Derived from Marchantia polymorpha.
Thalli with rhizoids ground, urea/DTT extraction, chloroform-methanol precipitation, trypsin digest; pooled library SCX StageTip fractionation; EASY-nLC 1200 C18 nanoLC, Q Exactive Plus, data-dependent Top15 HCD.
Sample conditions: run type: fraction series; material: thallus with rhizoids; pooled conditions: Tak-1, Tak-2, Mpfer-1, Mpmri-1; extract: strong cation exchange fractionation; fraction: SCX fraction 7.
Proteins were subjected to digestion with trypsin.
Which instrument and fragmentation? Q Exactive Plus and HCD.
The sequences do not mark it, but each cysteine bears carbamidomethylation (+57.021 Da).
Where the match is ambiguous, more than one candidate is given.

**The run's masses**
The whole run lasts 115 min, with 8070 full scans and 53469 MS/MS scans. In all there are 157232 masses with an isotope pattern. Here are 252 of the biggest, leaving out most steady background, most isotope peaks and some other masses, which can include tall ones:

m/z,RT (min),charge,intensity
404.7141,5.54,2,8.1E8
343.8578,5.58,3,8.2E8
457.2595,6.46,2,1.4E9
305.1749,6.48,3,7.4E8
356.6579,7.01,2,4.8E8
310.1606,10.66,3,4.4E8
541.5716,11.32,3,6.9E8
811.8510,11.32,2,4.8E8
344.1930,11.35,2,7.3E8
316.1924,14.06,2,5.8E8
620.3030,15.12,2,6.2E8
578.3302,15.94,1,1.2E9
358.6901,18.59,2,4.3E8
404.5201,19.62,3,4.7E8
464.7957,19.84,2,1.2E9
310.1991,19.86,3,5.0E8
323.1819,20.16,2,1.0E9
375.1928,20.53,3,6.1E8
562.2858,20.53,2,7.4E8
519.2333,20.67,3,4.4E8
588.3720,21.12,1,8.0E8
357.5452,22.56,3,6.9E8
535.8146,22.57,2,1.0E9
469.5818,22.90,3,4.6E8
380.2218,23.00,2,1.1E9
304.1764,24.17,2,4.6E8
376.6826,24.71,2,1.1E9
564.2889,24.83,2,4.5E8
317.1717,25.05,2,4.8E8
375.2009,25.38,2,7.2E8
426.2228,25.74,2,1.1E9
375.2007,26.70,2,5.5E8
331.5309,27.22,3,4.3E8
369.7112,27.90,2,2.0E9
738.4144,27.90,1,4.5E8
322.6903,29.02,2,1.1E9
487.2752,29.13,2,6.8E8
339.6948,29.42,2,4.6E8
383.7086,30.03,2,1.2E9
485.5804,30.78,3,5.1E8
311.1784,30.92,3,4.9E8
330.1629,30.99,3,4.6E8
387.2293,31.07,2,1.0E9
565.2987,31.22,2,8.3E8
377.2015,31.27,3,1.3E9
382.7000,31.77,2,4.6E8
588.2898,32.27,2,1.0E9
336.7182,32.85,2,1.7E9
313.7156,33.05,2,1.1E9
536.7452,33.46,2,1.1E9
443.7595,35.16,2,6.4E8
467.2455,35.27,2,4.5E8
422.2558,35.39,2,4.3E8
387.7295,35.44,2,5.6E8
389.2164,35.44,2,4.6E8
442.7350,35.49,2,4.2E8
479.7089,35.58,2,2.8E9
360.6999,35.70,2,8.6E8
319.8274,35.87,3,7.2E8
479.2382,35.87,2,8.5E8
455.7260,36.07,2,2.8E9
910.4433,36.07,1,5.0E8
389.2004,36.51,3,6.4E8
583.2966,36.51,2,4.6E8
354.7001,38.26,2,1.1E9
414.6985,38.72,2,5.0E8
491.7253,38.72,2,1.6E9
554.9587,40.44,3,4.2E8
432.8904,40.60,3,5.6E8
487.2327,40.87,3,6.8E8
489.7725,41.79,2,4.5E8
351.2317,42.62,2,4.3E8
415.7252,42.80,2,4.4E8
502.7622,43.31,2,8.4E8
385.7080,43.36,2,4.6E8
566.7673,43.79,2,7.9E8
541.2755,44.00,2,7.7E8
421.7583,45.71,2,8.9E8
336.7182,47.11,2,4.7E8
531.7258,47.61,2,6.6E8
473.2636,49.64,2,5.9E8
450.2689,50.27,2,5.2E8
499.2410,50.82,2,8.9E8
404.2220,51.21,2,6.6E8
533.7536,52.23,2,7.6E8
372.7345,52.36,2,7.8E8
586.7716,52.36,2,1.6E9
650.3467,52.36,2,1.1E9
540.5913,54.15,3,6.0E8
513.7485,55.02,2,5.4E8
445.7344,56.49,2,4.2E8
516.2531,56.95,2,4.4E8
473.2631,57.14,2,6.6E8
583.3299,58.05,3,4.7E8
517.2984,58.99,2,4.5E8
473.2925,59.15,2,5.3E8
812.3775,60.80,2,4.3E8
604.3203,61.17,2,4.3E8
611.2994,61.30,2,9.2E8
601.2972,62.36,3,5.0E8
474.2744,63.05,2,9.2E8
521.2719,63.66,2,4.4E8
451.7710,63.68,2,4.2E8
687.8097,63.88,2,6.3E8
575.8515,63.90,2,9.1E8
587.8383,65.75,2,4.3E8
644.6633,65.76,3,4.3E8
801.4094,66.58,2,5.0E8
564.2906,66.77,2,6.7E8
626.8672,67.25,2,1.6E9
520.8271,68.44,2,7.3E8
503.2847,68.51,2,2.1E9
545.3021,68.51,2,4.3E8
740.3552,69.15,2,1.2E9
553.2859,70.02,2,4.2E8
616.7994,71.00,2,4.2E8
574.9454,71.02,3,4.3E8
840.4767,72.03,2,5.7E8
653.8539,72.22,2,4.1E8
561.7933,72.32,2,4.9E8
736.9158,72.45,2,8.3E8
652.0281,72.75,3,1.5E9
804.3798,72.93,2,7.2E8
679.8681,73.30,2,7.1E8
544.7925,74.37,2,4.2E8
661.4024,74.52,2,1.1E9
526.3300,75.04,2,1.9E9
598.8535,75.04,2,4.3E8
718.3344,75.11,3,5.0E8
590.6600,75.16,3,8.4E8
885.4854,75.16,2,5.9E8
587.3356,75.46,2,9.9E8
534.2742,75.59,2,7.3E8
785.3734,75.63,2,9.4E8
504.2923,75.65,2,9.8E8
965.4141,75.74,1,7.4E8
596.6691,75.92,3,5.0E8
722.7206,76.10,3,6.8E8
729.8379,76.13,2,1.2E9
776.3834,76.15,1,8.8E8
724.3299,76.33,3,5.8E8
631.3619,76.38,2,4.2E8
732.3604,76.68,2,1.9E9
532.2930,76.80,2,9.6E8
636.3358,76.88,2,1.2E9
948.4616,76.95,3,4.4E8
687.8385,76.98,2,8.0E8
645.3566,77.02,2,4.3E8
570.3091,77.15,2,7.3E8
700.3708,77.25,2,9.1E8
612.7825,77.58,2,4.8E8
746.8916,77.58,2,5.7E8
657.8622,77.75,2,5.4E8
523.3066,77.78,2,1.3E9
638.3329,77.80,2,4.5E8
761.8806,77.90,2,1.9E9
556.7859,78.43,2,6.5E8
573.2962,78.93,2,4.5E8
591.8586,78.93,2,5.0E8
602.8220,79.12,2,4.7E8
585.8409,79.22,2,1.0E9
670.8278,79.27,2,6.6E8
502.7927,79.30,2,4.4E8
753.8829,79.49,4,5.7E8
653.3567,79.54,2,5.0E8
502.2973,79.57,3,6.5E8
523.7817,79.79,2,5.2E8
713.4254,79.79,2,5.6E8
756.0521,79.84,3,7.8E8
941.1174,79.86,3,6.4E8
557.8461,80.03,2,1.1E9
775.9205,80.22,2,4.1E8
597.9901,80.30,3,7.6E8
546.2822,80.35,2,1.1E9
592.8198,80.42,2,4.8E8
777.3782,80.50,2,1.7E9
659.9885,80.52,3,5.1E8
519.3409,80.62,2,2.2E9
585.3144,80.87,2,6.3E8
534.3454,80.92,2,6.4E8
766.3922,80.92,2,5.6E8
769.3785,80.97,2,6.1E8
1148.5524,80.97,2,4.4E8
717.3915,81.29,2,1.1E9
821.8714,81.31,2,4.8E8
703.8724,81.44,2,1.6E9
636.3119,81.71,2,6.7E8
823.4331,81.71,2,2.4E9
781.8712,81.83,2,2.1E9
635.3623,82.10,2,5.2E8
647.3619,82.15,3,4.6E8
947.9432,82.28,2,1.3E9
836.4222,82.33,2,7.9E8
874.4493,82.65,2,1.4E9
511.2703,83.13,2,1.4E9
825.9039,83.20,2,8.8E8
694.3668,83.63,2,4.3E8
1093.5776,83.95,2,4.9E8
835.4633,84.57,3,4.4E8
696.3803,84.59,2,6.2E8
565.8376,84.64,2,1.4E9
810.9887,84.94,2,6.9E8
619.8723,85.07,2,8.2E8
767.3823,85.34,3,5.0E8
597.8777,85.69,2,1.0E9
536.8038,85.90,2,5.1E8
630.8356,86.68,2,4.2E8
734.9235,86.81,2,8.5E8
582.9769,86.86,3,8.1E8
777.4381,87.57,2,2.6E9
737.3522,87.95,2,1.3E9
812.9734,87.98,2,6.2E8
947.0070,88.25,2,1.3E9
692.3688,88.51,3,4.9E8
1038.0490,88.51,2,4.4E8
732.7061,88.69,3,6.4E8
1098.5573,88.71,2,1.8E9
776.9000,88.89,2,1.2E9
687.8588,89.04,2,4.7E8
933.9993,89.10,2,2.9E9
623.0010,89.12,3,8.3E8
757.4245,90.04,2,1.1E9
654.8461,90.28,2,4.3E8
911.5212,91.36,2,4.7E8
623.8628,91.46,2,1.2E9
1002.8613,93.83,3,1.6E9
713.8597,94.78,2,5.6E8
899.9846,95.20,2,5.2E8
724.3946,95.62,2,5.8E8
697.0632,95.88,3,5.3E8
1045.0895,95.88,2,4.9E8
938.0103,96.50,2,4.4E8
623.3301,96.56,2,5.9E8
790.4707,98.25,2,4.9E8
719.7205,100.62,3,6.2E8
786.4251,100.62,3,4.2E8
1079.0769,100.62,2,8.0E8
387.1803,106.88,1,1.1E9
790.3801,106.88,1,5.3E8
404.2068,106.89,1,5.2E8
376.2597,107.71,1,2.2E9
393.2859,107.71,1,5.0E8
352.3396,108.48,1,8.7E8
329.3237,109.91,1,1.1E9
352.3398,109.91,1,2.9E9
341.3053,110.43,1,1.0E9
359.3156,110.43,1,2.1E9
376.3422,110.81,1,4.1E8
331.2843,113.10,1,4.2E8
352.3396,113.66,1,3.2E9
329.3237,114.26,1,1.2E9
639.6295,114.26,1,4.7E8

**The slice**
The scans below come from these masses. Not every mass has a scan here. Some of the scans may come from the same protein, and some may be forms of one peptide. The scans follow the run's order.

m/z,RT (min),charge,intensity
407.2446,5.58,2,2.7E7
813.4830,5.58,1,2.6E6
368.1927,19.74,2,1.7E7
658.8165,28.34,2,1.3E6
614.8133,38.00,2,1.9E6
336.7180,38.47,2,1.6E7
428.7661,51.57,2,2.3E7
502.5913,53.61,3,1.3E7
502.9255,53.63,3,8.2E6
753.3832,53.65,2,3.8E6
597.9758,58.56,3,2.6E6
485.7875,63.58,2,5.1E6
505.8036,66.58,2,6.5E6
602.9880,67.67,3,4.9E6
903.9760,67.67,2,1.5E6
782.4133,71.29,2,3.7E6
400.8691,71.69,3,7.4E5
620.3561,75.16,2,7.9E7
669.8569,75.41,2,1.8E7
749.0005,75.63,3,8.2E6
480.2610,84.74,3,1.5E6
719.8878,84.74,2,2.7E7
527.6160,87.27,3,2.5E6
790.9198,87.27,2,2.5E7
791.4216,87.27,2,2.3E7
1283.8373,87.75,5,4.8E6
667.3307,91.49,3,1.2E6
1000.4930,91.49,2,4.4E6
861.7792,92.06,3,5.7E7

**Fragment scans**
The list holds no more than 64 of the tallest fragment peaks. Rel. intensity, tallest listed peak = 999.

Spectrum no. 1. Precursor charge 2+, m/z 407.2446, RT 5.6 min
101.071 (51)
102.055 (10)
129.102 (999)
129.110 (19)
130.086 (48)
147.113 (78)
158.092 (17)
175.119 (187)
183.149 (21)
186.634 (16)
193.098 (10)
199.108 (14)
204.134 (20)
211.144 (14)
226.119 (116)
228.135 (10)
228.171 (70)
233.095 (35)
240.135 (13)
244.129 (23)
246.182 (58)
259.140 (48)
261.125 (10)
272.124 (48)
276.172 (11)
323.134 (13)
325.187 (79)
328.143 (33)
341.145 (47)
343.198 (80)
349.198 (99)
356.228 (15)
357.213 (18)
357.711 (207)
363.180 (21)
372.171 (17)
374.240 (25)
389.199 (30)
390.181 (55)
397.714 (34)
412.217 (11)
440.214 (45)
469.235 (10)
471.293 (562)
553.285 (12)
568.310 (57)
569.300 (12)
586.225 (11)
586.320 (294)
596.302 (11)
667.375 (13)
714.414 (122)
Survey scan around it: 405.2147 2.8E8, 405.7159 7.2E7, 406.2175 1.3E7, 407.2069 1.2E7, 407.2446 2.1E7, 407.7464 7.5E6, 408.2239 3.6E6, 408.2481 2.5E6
Match: VKDPQVK
Certainty: 0.99
Peak identities: {"101.071": "imm(Q)", "129.102": "y1-H2O", "130.086": "y1-NH3", "147.113": "y1", "211.144": "b2-NH3", "226.119": "int(PQ)", "228.135": "int(QV)", "228.171": "b2", "244.129": "int(KD)", "246.182": "y2", "325.187": "b3-H2O", "341.145": "int(DPQ)", "343.198": "b3", "349.198": "y6-NH3 2+", "356.228": "y3-H2O", "357.213": "y3-NH3", "357.711": "y6 2+", "374.240": "y3", "440.214": "int(DPQV)", "471.293": "y4", "568.310": "b5", "586.320": "y5", "667.375": "b6", "714.414": "y6"}

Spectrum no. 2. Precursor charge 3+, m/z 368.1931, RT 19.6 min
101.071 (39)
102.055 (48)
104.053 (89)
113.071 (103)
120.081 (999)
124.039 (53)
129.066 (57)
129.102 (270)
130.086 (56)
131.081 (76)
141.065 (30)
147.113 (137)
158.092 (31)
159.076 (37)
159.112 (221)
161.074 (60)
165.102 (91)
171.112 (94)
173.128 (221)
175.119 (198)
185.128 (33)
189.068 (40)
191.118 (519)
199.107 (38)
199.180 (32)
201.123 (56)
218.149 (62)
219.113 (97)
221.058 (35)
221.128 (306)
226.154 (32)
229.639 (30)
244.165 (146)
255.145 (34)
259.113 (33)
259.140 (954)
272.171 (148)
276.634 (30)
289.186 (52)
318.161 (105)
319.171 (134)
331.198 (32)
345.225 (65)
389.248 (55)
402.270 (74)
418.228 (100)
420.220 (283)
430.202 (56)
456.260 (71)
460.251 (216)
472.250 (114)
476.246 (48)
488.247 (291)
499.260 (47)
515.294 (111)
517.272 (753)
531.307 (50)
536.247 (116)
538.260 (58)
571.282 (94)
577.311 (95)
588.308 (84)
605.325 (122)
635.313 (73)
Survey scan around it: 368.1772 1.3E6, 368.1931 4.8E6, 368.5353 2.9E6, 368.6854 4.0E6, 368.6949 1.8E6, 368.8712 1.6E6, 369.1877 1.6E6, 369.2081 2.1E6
Match: ERVNSGSTPR
Certainty: 0.45
Peak identities: {"102.055": "a1", "158.092": "y1-NH3", "175.119": "y1", "255.145": "y2-NH3", "259.140": "y5 2+", "272.171": "y2", "460.251": "y4", "499.260": "b4", "517.272": "y5"}

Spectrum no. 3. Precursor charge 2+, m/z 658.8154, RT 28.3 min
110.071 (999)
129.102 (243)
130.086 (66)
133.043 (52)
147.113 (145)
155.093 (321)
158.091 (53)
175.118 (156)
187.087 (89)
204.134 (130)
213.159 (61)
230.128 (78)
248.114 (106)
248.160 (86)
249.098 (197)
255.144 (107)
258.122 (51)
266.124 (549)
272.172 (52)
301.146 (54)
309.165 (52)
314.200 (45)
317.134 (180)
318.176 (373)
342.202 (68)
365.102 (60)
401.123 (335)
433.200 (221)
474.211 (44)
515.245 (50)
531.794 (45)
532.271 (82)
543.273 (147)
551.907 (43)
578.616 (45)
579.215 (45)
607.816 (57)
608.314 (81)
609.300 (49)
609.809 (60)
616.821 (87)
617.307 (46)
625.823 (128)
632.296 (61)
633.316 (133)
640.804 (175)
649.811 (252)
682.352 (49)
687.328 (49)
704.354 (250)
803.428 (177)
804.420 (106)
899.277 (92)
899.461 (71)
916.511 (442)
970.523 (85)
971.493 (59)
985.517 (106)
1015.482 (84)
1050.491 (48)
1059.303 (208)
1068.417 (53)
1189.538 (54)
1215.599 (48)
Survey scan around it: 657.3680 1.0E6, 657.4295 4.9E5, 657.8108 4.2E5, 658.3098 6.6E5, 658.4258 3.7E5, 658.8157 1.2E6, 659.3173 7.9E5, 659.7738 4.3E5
Match: no reliable match

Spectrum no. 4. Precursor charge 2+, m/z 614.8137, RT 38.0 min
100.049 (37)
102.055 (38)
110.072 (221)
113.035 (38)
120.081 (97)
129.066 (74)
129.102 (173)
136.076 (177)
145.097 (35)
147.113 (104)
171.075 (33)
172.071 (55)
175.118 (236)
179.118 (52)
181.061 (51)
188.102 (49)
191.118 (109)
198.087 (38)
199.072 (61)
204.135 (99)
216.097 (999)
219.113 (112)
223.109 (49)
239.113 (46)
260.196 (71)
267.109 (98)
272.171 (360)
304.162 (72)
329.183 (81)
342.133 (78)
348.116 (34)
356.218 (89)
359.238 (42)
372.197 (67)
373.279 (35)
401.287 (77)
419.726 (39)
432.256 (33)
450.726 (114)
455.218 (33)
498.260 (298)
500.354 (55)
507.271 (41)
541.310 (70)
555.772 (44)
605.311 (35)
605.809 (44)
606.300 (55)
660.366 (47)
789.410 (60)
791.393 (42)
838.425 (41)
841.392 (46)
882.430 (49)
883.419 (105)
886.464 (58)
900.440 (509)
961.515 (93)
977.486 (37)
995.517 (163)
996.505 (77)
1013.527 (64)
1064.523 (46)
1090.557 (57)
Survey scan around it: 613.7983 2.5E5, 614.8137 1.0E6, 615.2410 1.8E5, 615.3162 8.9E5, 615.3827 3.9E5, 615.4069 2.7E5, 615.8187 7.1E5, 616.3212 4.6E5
Match: no peptide assigned

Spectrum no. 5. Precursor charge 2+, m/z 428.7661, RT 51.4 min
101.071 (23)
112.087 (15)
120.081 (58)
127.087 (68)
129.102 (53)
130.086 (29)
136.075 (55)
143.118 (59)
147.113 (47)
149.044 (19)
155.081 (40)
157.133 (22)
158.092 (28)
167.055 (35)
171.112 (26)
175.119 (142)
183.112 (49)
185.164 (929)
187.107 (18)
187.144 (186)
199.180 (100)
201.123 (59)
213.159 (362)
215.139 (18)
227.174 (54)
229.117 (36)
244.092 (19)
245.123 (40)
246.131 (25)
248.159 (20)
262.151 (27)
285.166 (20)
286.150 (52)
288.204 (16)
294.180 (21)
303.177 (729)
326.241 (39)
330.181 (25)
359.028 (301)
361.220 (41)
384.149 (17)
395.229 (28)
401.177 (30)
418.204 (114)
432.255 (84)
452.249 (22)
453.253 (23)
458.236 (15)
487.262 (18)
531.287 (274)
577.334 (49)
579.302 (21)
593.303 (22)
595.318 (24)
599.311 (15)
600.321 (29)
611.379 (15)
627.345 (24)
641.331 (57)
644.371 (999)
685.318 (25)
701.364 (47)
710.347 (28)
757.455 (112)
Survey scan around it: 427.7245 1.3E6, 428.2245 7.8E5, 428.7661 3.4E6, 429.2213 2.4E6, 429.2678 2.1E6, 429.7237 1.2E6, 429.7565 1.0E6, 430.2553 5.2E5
Match: VILLDQR
Certainty: 0.99
Peak identities: {"101.071": "imm(Q)", "112.087": "imm(R-NH3)", "158.092": "y1-NH3", "175.119": "y1", "185.164": "a2", "199.180": "int(IL-CO)", "201.123": "int(LD-CO)", "213.159": "b2", "227.174": "int(IL)", "229.117": "int(LD)", "244.092": "int(DQ)", "285.166": "y2-H2O", "286.150": "y2-NH3", "303.177": "y2", "326.241": "b3", "401.177": "y3-NH3", "418.204": "y3", "531.287": "y4", "627.345": "y5-NH3", "644.371": "y5", "757.455": "y6"}

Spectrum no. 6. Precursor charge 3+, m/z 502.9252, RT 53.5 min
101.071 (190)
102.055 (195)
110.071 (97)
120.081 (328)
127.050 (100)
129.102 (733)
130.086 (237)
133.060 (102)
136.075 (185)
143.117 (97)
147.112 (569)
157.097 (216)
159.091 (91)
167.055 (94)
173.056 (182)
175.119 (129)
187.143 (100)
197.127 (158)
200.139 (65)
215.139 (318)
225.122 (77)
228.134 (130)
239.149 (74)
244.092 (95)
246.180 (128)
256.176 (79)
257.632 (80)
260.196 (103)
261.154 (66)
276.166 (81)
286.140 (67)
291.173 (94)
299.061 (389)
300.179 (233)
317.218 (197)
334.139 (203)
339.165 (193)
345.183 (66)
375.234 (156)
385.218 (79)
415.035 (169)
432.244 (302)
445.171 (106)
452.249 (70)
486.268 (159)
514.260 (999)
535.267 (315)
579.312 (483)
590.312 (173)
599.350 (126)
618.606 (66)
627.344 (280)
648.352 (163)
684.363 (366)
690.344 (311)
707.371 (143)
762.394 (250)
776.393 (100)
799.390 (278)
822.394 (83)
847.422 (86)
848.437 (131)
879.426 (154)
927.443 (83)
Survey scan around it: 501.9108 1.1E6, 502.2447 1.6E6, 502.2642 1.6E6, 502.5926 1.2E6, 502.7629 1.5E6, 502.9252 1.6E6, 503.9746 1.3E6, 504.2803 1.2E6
Match: VREELGDQFDAVK as its M+1 isotope
Certainty: 0.99
Peak identities: {"101.071": "imm(Q)", "102.055": "imm(E)", "120.081": "b2-NH3 2+", "129.102": "y1-H2O", "130.086": "y1-NH3", "147.112": "y1", "173.056": "int(GD)", "239.149": "b2-NH3", "244.092": "int(DQ)", "246.180": "y2", "256.176": "b2", "257.632": "b4 2+", "286.140": "int(LGD)", "317.218": "y3", "334.139": "int(FDA)", "345.183": "y6-H2O 2+", "385.218": "b3", "432.244": "y4", "486.268": "a4", "514.260": "b4", "579.312": "y5", "599.350": "a5", "627.344": "b5", "684.363": "b6", "690.344": "y6-NH3", "707.371": "y6", "799.390": "b7", "822.394": "y7", "927.443": "b8"}

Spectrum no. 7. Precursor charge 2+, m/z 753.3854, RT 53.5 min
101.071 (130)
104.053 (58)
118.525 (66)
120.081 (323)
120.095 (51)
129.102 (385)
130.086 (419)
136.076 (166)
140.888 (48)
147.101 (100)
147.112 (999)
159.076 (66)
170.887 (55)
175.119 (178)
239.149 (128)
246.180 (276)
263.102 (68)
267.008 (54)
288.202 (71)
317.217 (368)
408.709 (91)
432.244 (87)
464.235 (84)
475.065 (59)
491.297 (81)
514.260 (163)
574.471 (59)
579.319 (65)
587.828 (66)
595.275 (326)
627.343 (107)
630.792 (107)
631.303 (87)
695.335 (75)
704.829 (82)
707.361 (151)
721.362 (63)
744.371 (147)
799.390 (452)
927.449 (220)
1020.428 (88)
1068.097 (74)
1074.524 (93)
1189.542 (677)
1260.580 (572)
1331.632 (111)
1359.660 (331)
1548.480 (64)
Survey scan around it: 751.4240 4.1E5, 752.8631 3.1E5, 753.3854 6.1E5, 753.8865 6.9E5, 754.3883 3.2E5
Match: VREELGDQFDAVK
Certainty: 0.99
Peak identities: {"101.071": "imm(Q)", "120.081": "imm(F)", "129.102": "y1-H2O", "130.086": "y1-NH3", "147.112": "y1", "239.149": "b2-NH3", "246.180": "y2", "263.102": "int(FD)", "317.217": "y3", "432.244": "y4", "514.260": "b4", "595.275": "b10 2+", "627.343": "b5", "630.792": "b11 2+", "695.335": "y12-NH3 2+", "744.371": "precursor-H2O 2+", "799.390": "b7", "927.449": "b8", "1074.524": "b9", "1189.542": "b10", "1260.580": "b11", "1359.660": "b12"}

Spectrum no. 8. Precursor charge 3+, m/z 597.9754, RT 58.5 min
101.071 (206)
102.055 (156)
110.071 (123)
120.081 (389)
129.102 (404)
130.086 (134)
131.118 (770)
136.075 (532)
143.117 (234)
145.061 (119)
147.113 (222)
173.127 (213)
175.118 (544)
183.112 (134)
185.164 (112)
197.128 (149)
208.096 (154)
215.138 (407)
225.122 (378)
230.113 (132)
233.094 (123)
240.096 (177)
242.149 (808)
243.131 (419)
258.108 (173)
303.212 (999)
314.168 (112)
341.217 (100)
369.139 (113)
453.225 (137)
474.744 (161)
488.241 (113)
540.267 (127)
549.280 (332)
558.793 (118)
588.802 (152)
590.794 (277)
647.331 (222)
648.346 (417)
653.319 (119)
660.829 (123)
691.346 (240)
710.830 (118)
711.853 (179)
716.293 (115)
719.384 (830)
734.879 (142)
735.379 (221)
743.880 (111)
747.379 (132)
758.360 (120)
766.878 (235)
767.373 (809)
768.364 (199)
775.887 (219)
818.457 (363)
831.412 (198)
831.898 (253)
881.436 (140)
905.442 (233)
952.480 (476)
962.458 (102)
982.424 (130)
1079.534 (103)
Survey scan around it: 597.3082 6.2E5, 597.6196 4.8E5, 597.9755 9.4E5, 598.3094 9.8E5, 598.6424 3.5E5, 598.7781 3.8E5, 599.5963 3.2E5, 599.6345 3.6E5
Match: LQQELTNM(ox)VAVMDKR
Certainty: 0.99
Peak identities: {"101.071": "imm(Q)", "102.055": "imm(E)", "175.118": "y1", "197.128": "int(LT-H2O)", "215.138": "int(LT)", "225.122": "b2-NH3", "230.113": "int(QE-CO)", "240.096": "int(QE-H2O)", "242.149": "b2", "243.131": "int(EL)", "258.108": "int(QE)", "303.212": "y2", "540.267": "y9 2+", "549.280": "y4", "558.793": "y10-CH4SO 2+", "590.794": "y10 2+", "647.331": "y11 2+", "648.346": "y5", "711.853": "y12 2+", "719.384": "y6", "743.880": "y13-CH4SO 2+", "766.878": "y13-H2O 2+", "767.373": "y13-NH3 2+", "775.887": "y13 2+", "818.457": "y7", "831.412": "y14-NH3 2+", "1079.534": "y9"}

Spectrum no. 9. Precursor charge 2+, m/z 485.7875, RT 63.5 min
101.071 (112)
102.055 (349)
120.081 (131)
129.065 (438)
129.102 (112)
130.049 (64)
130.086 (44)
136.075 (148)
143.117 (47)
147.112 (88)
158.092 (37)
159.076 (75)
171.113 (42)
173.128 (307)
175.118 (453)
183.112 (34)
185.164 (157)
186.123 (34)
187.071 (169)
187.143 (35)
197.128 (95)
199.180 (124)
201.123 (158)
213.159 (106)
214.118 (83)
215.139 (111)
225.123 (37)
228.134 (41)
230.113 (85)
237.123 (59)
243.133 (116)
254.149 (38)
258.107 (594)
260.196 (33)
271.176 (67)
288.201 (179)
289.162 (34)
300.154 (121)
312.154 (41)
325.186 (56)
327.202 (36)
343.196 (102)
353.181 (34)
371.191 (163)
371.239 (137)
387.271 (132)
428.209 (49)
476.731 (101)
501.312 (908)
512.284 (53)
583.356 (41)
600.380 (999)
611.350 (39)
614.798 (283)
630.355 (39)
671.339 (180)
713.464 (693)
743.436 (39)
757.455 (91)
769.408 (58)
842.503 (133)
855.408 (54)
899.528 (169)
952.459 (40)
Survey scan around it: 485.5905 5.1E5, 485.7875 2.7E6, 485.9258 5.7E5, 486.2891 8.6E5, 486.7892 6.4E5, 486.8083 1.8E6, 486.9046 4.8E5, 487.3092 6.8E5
Match: AGELVNVLR
Certainty: 0.99
Peak identities: {"101.071": "a2", "102.055": "imm(E)", "129.065": "b2", "158.092": "y1-NH3", "159.076": "int(GE-CO)", "175.118": "y1", "185.164": "int(LV-CO)", "186.123": "int(VN-CO)", "187.071": "int(GE)", "213.159": "int(LV)", "214.118": "int(VN)", "215.139": "int(EL-CO)", "225.123": "int(EL-H2O)", "230.113": "a3", "243.133": "int(EL)", "258.107": "b3", "271.176": "y2-NH3", "288.201": "y2", "300.154": "int(GEL)", "327.202": "int(LVN)", "343.196": "a4", "353.181": "b4-H2O", "371.191": "b4", "387.271": "y3", "501.312": "y4", "583.356": "y5-NH3", "600.380": "y5", "713.464": "y6", "842.503": "y7", "899.528": "y8"}

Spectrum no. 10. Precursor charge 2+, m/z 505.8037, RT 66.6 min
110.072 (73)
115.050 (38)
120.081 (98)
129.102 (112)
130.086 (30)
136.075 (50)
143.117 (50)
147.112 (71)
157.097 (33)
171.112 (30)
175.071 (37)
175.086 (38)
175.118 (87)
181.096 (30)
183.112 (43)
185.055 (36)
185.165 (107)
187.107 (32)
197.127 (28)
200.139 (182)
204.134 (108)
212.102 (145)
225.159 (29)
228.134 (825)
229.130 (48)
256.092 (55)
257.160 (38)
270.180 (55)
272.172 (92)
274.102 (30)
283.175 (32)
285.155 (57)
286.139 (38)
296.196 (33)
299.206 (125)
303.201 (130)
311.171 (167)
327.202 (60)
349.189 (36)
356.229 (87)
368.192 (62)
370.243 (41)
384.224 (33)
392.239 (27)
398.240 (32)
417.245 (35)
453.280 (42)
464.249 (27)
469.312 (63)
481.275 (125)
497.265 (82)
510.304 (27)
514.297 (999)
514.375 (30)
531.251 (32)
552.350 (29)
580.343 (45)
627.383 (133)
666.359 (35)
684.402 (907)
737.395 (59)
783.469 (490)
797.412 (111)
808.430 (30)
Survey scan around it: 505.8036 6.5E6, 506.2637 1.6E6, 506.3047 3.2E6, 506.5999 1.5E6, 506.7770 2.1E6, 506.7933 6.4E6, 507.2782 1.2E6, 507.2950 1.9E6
Match: GGIVGLPNVGK
Certainty: 0.99
Peak identities: {"115.050": "b2", "129.102": "y1-H2O", "130.086": "y1-NH3", "143.117": "int(GI-CO)", "147.112": "y1", "157.097": "int(VG)", "171.112": "int(GI)", "187.107": "y2-NH3", "200.139": "a3", "204.134": "y2", "212.102": "int(PN)", "228.134": "b3", "270.180": "int(GIV)", "299.206": "a4", "303.201": "y3", "311.171": "int(PNV)", "327.202": "b4", "356.229": "a5", "368.192": "int(PNVG)", "384.224": "b5", "392.239": "y8 2+", "417.245": "y4", "497.265": "y5-NH3", "514.297": "y5", "627.383": "y6", "684.402": "y7", "783.469": "y8"}

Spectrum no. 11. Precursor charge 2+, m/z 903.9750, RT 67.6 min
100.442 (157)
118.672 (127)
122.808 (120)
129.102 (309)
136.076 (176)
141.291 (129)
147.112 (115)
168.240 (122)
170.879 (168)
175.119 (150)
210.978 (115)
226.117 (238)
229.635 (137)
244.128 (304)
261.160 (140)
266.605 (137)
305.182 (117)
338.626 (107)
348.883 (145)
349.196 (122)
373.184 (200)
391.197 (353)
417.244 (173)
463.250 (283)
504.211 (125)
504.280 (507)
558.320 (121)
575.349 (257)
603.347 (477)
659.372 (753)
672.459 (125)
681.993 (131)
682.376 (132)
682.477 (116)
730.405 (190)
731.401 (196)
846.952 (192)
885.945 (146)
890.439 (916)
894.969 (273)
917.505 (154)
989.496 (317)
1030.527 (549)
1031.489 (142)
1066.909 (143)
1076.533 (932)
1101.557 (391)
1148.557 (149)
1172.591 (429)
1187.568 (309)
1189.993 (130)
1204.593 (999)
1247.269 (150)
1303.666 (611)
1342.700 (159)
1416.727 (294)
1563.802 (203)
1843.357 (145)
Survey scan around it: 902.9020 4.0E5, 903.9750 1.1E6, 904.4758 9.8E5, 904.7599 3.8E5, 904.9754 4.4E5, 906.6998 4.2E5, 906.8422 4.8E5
Match: DKFLVQSVCAPVGTSAK
Certainty: 0.99
Peak identities: {"129.102": "y1-H2O", "147.112": "y1", "226.117": "b2-H2O", "244.128": "b2", "261.160": "int(FL)", "305.182": "y3", "373.184": "b3-H2O", "391.197": "b3", "463.250": "y5", "504.280": "b4", "575.349": "a5", "603.347": "b5", "659.372": "y7", "730.405": "y8", "731.401": "b6", "890.439": "y9", "894.969": "precursor-H2O 2+", "917.505": "b8", "989.496": "y10", "1076.533": "y11", "1148.557": "b10", "1187.568": "y12-NH3", "1204.593": "y12", "1303.666": "y13", "1416.727": "y14", "1563.802": "y15"}

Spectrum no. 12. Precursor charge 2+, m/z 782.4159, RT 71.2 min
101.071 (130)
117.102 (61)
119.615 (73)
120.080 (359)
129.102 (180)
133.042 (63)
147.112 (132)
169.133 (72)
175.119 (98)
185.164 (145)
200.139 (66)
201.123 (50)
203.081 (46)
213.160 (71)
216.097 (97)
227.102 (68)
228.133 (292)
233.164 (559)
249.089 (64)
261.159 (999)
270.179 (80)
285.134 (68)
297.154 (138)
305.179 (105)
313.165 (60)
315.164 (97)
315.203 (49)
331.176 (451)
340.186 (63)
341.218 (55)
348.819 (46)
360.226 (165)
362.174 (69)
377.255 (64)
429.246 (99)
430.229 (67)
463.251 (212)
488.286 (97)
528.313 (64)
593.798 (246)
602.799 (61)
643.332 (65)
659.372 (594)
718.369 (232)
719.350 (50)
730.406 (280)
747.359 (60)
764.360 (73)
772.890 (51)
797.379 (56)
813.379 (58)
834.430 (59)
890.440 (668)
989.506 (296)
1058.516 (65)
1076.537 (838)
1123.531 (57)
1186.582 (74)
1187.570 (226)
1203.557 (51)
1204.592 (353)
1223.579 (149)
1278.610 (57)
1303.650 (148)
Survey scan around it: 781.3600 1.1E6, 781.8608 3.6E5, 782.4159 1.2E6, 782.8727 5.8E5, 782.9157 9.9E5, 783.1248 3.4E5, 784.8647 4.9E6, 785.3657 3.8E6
Compared with scan 11, the neutral mass is about 243.12 Da lighter. Recurring here: scan 11's y5, y7, y8, y9, y10, y11, y12 and y13. Moved by the same mass: that scan's b4 to 261.159 (b2 here), b5 to 360.226 (b3 here), b6 to 488.286 (b4 here).
Match: FLVQSVCAPVGTSAK
Certainty: 0.99
Peak identities: {"101.071": "imm(Q)", "120.080": "imm(F)", "129.102": "y1-H2O", "133.042": "imm(C(cam))", "147.112": "y1", "185.164": "int(LV-CO)", "200.139": "y2-H2O", "201.123": "y2-NH3", "213.160": "int(LV)", "216.097": "int(QS)", "228.133": "int(VQ)", "233.164": "a2", "261.159": "b2", "297.154": "int(VQS-H2O)", "305.179": "y3", "315.164": "int(VQS)", "341.218": "int(LVQ)", "360.226": "b3", "463.251": "y5", "488.286": "b4", "593.798": "y12-H2O 2+", "602.799": "y12 2+", "643.332": "y13-H2O 2+", "659.372": "y7", "730.406": "y8", "890.440": "y9", "989.506": "y10", "1058.516": "y11-H2O", "1076.537": "y11", "1186.582": "y12-H2O", "1187.570": "y12-NH3", "1204.592": "y12", "1303.650": "y13"}

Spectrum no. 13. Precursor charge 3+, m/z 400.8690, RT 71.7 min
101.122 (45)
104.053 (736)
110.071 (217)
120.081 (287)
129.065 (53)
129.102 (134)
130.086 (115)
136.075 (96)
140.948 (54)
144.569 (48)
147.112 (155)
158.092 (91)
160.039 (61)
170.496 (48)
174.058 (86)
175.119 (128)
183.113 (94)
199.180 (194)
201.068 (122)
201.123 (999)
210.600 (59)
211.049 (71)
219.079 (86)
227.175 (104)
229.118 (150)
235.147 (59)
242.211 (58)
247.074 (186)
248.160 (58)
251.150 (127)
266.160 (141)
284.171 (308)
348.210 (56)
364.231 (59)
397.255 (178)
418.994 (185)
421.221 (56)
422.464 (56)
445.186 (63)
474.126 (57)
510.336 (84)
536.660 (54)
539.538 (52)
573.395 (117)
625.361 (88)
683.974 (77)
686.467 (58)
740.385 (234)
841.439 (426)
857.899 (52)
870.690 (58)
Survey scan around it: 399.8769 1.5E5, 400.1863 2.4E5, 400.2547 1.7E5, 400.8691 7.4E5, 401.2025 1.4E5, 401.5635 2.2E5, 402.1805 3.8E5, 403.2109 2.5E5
Match: MDLTDDLLHK
Certainty: 0.99
Peak identities: {"104.053": "imm(M)", "110.071": "imm(H)", "129.102": "y1-H2O", "130.086": "y1-NH3", "147.112": "y1", "219.079": "a2", "247.074": "b2", "266.160": "y2-H2O", "284.171": "y2", "364.231": "int(LLH)", "397.255": "y3", "421.221": "y7 2+", "510.336": "y4", "625.361": "y5", "740.385": "y6", "841.439": "y7"}

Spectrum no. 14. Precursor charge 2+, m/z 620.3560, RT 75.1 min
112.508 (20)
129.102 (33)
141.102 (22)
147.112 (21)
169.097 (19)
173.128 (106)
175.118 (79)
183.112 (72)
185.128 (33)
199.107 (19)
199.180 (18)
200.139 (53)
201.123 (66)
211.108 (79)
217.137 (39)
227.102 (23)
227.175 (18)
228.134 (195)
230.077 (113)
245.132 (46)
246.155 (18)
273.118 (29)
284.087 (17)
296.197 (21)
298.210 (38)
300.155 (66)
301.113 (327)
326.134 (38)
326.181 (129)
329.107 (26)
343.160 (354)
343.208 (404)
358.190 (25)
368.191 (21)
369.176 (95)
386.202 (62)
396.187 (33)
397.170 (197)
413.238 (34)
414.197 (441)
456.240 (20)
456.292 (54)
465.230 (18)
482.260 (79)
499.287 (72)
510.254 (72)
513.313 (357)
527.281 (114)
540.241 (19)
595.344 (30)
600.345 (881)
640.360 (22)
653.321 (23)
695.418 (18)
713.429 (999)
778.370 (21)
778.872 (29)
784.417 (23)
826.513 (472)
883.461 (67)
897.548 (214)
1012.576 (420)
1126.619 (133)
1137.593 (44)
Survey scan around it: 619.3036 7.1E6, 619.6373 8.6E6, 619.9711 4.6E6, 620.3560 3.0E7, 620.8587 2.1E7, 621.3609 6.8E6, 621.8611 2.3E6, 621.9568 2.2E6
Match: INDALLSGIPAR
Certainty: 0.99
Peak identities: {"141.102": "int(PA-CO)", "169.097": "int(PA)", "173.128": "int(LS-CO)", "175.118": "y1", "183.112": "int(LS-H2O)", "185.128": "int(AL)", "199.180": "int(LL-CO)", "200.139": "a2", "201.123": "int(LS)", "211.108": "b2-NH3", "227.175": "int(LL)", "228.134": "b2", "230.077": "int(ND)", "246.155": "y2", "298.210": "int(ALL)", "300.155": "int(DAL)", "301.113": "int(NDA)", "326.134": "b3-NH3", "326.181": "y3-NH3", "343.160": "b3", "343.208": "y3", "386.202": "a4", "396.187": "b4-H2O", "397.170": "b4-NH3", "413.238": "int(DALL)", "414.197": "b4", "456.292": "y4", "499.287": "a5", "510.254": "b5-NH3", "513.313": "y5", "527.281": "b5", "600.345": "y6", "640.360": "b6", "695.418": "y7-H2O", "713.429": "y7", "784.417": "b8", "826.513": "y8", "897.548": "y9", "1012.576": "y10", "1126.619": "y11"}

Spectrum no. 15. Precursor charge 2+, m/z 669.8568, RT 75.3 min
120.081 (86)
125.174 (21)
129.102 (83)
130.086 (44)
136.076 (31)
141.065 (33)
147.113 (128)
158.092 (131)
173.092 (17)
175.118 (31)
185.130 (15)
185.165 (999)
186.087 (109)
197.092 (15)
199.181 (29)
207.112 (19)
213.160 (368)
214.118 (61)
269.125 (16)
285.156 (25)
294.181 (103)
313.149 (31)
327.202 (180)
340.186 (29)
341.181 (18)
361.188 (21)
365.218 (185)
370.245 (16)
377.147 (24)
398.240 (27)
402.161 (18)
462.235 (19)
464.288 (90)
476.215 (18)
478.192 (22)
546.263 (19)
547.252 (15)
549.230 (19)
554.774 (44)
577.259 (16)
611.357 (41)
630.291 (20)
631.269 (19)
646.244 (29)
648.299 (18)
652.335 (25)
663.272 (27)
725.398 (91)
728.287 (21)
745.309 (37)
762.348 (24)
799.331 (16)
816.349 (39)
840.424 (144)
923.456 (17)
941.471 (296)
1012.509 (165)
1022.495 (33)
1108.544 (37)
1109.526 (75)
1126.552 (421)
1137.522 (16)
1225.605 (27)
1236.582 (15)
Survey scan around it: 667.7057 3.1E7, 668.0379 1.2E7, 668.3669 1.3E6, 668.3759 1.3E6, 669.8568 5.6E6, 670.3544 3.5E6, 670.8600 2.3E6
Match: LVNATDNFVAFK
Certainty: 0.99
Peak identities: {"120.081": "imm(F)", "129.102": "y1-H2O", "130.086": "y1-NH3", "147.113": "y1", "158.092": "int(NA-CO)", "173.092": "int(AT)", "185.165": "a2", "186.087": "int(NA)", "213.160": "b2", "214.118": "int(VN)", "285.156": "int(VNA)", "294.181": "y2", "327.202": "b3", "361.188": "int(NFV)", "365.218": "y3", "370.245": "a4", "377.147": "int(DNF)", "398.240": "b4", "402.161": "int(NATD)", "462.235": "y8-H2O 2+", "464.288": "y4", "476.215": "int(DNFV)", "478.192": "int(TDNF)", "554.774": "y10-H2O 2+", "611.357": "y5", "725.398": "y6", "840.424": "y7", "923.456": "y8-H2O", "941.471": "y8", "1012.509": "y9", "1108.544": "y10-H2O", "1109.526": "y10-NH3", "1126.552": "y10"}

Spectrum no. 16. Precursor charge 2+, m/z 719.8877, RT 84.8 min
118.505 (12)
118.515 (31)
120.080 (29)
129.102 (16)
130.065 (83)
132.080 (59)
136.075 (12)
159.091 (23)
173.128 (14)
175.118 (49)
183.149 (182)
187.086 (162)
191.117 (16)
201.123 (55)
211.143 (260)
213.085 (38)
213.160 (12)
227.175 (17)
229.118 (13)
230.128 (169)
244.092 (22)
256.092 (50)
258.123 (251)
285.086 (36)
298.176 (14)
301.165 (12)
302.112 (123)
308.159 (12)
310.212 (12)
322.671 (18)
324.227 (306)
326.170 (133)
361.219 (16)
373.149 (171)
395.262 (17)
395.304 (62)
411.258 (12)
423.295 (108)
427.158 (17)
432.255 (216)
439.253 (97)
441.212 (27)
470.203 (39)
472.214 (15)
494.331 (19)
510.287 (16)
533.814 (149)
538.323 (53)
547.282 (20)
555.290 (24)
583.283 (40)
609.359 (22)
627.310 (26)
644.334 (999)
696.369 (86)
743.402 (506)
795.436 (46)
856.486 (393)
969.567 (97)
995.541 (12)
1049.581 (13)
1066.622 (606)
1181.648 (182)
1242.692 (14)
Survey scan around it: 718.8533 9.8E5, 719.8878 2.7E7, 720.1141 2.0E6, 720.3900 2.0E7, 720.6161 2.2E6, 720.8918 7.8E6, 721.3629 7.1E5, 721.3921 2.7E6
Match: AWDPLLVPDASVR
Certainty: 0.99
Peak identities: {"159.091": "imm(W)", "175.118": "y1", "183.149": "int(PL-CO)", "211.143": "int(PL)", "213.085": "int(DP)", "213.160": "int(LV)", "227.175": "int(LL)", "230.128": "a2", "258.123": "b2", "302.112": "int(WD)", "310.212": "int(LVP)", "322.671": "y6 2+", "324.227": "int(PLL)", "326.170": "int(DPL)", "361.219": "y3", "373.149": "b3", "423.295": "int(PLLV)", "432.255": "y4", "439.253": "int(DPLL)", "470.203": "b4", "533.814": "y10 2+", "547.282": "y5", "555.290": "a5", "583.283": "b5", "627.310": "y6-NH3", "644.334": "y6", "696.369": "b6", "743.402": "y7", "795.436": "b7", "856.486": "y8", "969.567": "y9", "1066.622": "y10", "1181.648": "y11"}

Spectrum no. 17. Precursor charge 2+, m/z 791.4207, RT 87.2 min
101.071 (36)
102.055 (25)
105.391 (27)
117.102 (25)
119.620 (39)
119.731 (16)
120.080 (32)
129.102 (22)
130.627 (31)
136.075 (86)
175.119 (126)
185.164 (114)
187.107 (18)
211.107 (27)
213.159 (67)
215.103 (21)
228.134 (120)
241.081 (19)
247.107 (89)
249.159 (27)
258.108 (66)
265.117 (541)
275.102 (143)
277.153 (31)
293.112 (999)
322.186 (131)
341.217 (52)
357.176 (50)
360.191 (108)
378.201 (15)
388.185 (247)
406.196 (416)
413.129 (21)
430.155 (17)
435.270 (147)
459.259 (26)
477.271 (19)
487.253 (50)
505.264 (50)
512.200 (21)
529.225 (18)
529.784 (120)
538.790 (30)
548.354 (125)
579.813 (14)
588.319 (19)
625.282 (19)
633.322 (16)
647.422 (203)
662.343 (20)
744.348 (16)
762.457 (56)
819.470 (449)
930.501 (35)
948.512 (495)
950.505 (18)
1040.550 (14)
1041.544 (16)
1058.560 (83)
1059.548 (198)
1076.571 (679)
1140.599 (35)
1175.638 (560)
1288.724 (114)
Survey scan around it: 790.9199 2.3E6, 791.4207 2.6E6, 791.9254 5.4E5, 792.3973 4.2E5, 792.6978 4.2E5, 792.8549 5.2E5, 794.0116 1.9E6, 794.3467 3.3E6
Match: EYIVQEGDVLLFR as its M+1 isotope
Certainty: 0.99
Peak identities: {"101.071": "imm(Q)", "102.055": "a1", "120.080": "imm(F)", "136.075": "imm(Y)", "175.119": "y1", "185.164": "int(IV-CO)", "187.107": "int(DV-CO)", "213.159": "int(IV)", "215.103": "int(DV)", "228.134": "int(VQ)", "249.159": "int(YI-CO)", "258.108": "int(QE)", "265.117": "a2", "275.102": "b2-H2O", "277.153": "int(YI)", "293.112": "b2", "322.186": "y2", "341.217": "int(IVQ)", "357.176": "int(VQE)", "378.201": "a3", "388.185": "b3-H2O", "406.196": "b3", "430.155": "int(QEGD)", "435.270": "y3", "477.271": "a4", "487.253": "b4-H2O", "505.264": "b4", "529.784": "y9-H2O 2+", "538.790": "y9 2+", "548.354": "y4", "579.813": "y10-NH3 2+", "588.319": "y10 2+", "633.322": "b5", "647.422": "y5", "744.348": "b6-H2O", "819.470": "y7", "930.501": "y8-H2O", "948.512": "y8", "1058.560": "y9-H2O", "1059.548": "y9-NH3", "1076.571": "y9", "1175.638": "y10", "1288.724": "y11"}

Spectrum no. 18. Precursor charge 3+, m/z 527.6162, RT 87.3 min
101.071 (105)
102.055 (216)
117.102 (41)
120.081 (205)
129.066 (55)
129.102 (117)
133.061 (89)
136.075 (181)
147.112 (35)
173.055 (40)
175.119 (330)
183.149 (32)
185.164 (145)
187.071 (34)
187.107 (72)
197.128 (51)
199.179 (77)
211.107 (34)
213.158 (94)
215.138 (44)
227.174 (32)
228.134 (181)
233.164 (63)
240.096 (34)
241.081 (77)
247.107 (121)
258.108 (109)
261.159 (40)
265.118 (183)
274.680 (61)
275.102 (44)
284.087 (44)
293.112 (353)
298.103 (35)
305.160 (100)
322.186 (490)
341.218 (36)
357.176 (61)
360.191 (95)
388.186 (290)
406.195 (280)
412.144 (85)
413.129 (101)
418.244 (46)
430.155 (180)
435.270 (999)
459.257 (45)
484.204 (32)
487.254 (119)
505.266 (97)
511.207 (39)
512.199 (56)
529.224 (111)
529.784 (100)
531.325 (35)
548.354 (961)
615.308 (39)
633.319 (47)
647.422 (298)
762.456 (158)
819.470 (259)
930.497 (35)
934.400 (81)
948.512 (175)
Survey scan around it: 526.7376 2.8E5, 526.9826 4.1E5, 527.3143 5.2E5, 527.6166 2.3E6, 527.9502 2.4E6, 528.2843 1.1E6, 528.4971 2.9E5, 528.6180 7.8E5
Match: EYIVQEGDVLLFR
Certainty: 0.99
Peak identities: {"101.071": "imm(Q)", "102.055": "a1", "120.081": "imm(F)", "136.075": "imm(Y)", "173.055": "int(GD)", "175.119": "y1", "185.164": "int(IV-CO)", "187.071": "int(EG)", "199.179": "int(LL-CO)", "213.158": "int(IV)", "227.174": "int(LL)", "228.134": "int(VQ)", "233.164": "int(LF-CO)", "240.096": "int(QE-H2O)", "258.108": "int(QE)", "261.159": "int(LF)", "265.118": "a2", "274.680": "y4 2+", "275.102": "b2-H2O", "293.112": "b2", "305.160": "y2-NH3", "322.186": "y2", "341.218": "int(IVQ)", "357.176": "int(VQE)", "388.186": "b3-H2O", "406.195": "b3", "418.244": "y3-NH3", "430.155": "int(QEGD)", "435.270": "y3", "487.254": "b4-H2O", "505.266": "b4", "529.784": "y9-H2O 2+", "531.325": "y4-NH3", "548.354": "y4", "615.308": "b5-H2O", "633.319": "b5", "647.422": "y5", "819.470": "y7", "930.497": "y8-H2O", "948.512": "y8"}

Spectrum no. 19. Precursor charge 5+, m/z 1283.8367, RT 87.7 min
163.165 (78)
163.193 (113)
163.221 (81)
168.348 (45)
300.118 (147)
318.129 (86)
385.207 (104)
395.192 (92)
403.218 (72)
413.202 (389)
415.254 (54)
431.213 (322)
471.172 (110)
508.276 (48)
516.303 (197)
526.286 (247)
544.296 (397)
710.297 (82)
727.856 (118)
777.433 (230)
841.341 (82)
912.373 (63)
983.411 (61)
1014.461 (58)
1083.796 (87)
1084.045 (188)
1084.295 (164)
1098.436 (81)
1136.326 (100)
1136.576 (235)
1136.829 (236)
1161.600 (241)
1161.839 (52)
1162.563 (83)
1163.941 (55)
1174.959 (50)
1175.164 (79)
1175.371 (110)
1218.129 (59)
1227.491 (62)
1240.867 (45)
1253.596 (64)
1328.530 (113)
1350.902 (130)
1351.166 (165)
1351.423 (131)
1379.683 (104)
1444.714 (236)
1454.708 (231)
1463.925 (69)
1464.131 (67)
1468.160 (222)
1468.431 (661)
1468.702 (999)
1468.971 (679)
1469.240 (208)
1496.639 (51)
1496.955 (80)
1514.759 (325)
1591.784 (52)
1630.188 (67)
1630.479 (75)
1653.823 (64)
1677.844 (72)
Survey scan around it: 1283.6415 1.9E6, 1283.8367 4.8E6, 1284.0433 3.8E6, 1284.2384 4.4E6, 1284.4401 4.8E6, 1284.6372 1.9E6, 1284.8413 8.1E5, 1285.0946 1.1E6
Match: unidentified

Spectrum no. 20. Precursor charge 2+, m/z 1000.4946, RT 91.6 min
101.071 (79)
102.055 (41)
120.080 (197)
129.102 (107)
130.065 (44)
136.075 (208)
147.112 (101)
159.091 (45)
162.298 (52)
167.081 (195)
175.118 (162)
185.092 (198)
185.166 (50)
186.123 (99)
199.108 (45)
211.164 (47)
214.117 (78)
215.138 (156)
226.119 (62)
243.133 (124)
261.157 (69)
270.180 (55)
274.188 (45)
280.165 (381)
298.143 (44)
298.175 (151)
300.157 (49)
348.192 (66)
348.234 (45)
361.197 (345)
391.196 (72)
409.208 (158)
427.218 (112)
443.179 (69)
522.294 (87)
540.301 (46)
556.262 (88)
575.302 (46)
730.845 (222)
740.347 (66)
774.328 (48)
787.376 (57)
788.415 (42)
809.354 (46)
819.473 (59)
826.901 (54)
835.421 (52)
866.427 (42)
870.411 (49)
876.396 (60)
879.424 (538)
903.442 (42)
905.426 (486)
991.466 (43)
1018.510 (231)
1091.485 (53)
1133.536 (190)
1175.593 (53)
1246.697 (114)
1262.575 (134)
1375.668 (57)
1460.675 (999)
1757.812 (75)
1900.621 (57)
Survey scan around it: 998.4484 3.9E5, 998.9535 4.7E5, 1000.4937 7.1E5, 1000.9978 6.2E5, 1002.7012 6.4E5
Match: EIPSLPTEDLPANFDWR
Certainty: 0.99
Peak identities: {"102.055": "a1", "120.080": "imm(F)", "159.091": "imm(W)", "167.081": "int(PS-H2O)", "175.118": "y1", "185.092": "int(PS)", "199.108": "int(PT)", "215.138": "a2", "243.133": "b2", "280.165": "int(IPS-H2O)", "298.175": "int(IPS)", "361.197": "y2", "409.208": "b4-H2O", "427.218": "b4", "443.179": "int(PTED)", "522.294": "b5-H2O", "540.301": "b5", "556.262": "int(PTEDL)", "730.845": "y12 2+", "787.376": "y13 2+", "879.424": "y15 2+", "905.426": "y7", "1018.510": "y8", "1133.536": "y9", "1262.575": "y10", "1460.675": "y12"}

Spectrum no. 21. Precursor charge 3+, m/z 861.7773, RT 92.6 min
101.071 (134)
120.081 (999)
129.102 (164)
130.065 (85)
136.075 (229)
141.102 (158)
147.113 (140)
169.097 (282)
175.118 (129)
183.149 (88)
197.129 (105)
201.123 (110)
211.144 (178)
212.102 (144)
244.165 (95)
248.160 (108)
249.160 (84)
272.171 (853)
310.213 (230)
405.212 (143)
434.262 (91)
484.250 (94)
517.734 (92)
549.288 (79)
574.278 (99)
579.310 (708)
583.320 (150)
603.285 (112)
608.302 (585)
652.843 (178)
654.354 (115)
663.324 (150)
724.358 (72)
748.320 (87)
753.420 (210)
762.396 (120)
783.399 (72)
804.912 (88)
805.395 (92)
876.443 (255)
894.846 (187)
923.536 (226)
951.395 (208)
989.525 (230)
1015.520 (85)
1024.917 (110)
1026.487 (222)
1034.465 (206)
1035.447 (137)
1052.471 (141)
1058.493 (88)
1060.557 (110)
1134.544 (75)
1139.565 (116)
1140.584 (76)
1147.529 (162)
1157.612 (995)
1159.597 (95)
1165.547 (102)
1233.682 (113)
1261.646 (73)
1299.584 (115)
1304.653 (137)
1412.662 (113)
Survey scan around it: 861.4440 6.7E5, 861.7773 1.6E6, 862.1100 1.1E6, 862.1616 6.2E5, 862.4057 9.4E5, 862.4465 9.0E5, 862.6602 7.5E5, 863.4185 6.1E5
Match: AQAANFPFCTIEPNVGIVAVPDPR
Certainty: 0.90
Peak identities: {"101.071": "imm(Q)", "120.081": "imm(F)", "175.118": "y1", "272.171": "y2", "484.250": "y4", "583.320": "y5", "603.285": "b6", "654.354": "y6", "753.420": "y7", "923.536": "y9", "1233.682": "y12"}
Further peaks fit a co-eluting peptide: LYQMQETGTLLFPAINVNDSVTK, 3+, precursor 861.44. Ions: y1 147.113, y2 248.160, b3 405.212, y4 434.262, y5 549.288, y7 762.396, y8 876.443, y9 989.525, b9 1052.471, y10 1060.557, y11 1157.612, b10 1165.547

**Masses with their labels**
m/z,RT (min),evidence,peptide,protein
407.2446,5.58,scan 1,VKDPQVK,Obg-like ATPase 1 (A0AAF6BJP4)
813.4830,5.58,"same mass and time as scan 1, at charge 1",VKDPQVK,Obg-like ATPase 1 (A0AAF6BJP4)
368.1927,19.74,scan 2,ERVNSGSTPR (only a guess),"Uncharacterized protein (A0A176VP56), if the peptide is right"
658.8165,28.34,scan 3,not assigned,-
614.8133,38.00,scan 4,not assigned,-
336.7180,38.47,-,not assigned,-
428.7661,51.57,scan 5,VILLDQR,AB hydrolase-1 domain-containing protein (A0AAF6AQ23)
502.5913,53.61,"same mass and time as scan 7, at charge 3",VREELGDQFDAVK,AB hydrolase-1 domain-containing protein (A0AAF6AQ23)
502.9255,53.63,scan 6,VREELGDQFDAVK as its M+1 isotope,AB hydrolase-1 domain-containing protein (A0AAF6AQ23)
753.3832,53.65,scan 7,VREELGDQFDAVK,AB hydrolase-1 domain-containing protein (A0AAF6AQ23)
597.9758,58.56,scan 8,LQQELTNM(ox)VAVMDKR,MSP domain-containing protein (A0A176WLE5)
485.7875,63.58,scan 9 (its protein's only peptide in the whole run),AGELVNVLR,RNA helicase (A0A176WLM4) (rests on one peptide)
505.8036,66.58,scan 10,GGIVGLPNVGK,Obg-like ATPase 1 (A0AAF6BJP4)
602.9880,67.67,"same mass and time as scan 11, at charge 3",DKFLVQSVCAPVGTSAK,MSP domain-containing protein (A0A176WLE5)
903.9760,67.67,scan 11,DKFLVQSVCAPVGTSAK,MSP domain-containing protein (A0A176WLE5)
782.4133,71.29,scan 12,FLVQSVCAPVGTSAK,MSP domain-containing protein (A0A176WLE5)
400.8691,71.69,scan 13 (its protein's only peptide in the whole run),MDLTDDLLHK,F-box domain-containing protein (A0A176VZL9) (rests on one peptide)
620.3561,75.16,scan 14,INDALLSGIPAR,Obg-like ATPase 1 (A0AAF6BJP4)
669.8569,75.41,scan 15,LVNATDNFVAFK,MSP domain-containing protein (A0A176WLE5)
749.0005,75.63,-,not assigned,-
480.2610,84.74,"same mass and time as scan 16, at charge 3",AWDPLLVPDASVR,AB hydrolase-1 domain-containing protein (A0AAF6AQ23)
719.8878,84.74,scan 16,AWDPLLVPDASVR,AB hydrolase-1 domain-containing protein (A0AAF6AQ23)
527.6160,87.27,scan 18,EYIVQEGDVLLFR,Obg-like ATPase 1 (A0AAF6BJP4)
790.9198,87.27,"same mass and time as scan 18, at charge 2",EYIVQEGDVLLFR,Obg-like ATPase 1 (A0AAF6BJP4)
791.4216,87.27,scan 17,EYIVQEGDVLLFR as its M+1 isotope,Obg-like ATPase 1 (A0AAF6BJP4)
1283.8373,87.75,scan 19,not assigned,-
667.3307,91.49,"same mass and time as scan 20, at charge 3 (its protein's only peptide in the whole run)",EIPSLPTEDLPANFDWR,Uncharacterized protein (A0A176WM34) (rests on one peptide)
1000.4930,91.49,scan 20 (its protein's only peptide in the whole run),EIPSLPTEDLPANFDWR,Uncharacterized protein (A0A176WM34) (rests on one peptide)
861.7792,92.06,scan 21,AQAANFPFCTIEPNVGIVAVPDPR,Obg-like ATPase 1 (A0AAF6BJP4)

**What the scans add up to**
- Scans 1, 10, 14, 17, 18 and 21: 5 peptides of Obg-like ATPase 1 (Mp_5g18300, A0AAF6BJP4). These scans cover residues 65-75, 88-111, 213-219, 232-243 and 415-427 of its 430 residues.
- Scans 5, 6, 7 and 16: 3 peptides of AB hydrolase-1 domain-containing protein (Mp_1g14320, A0AAF6AQ23). These scans cover residues 213-219, 391-403 and 446-458 of its 577 residues.
- Scans 8, 11, 12 and 15: 4 peptides of MSP domain-containing protein (AXG93_3005s1240, A0A176WLE5). These scans cover residues 31-42, 86-102 and 200-214 of its 253 residues.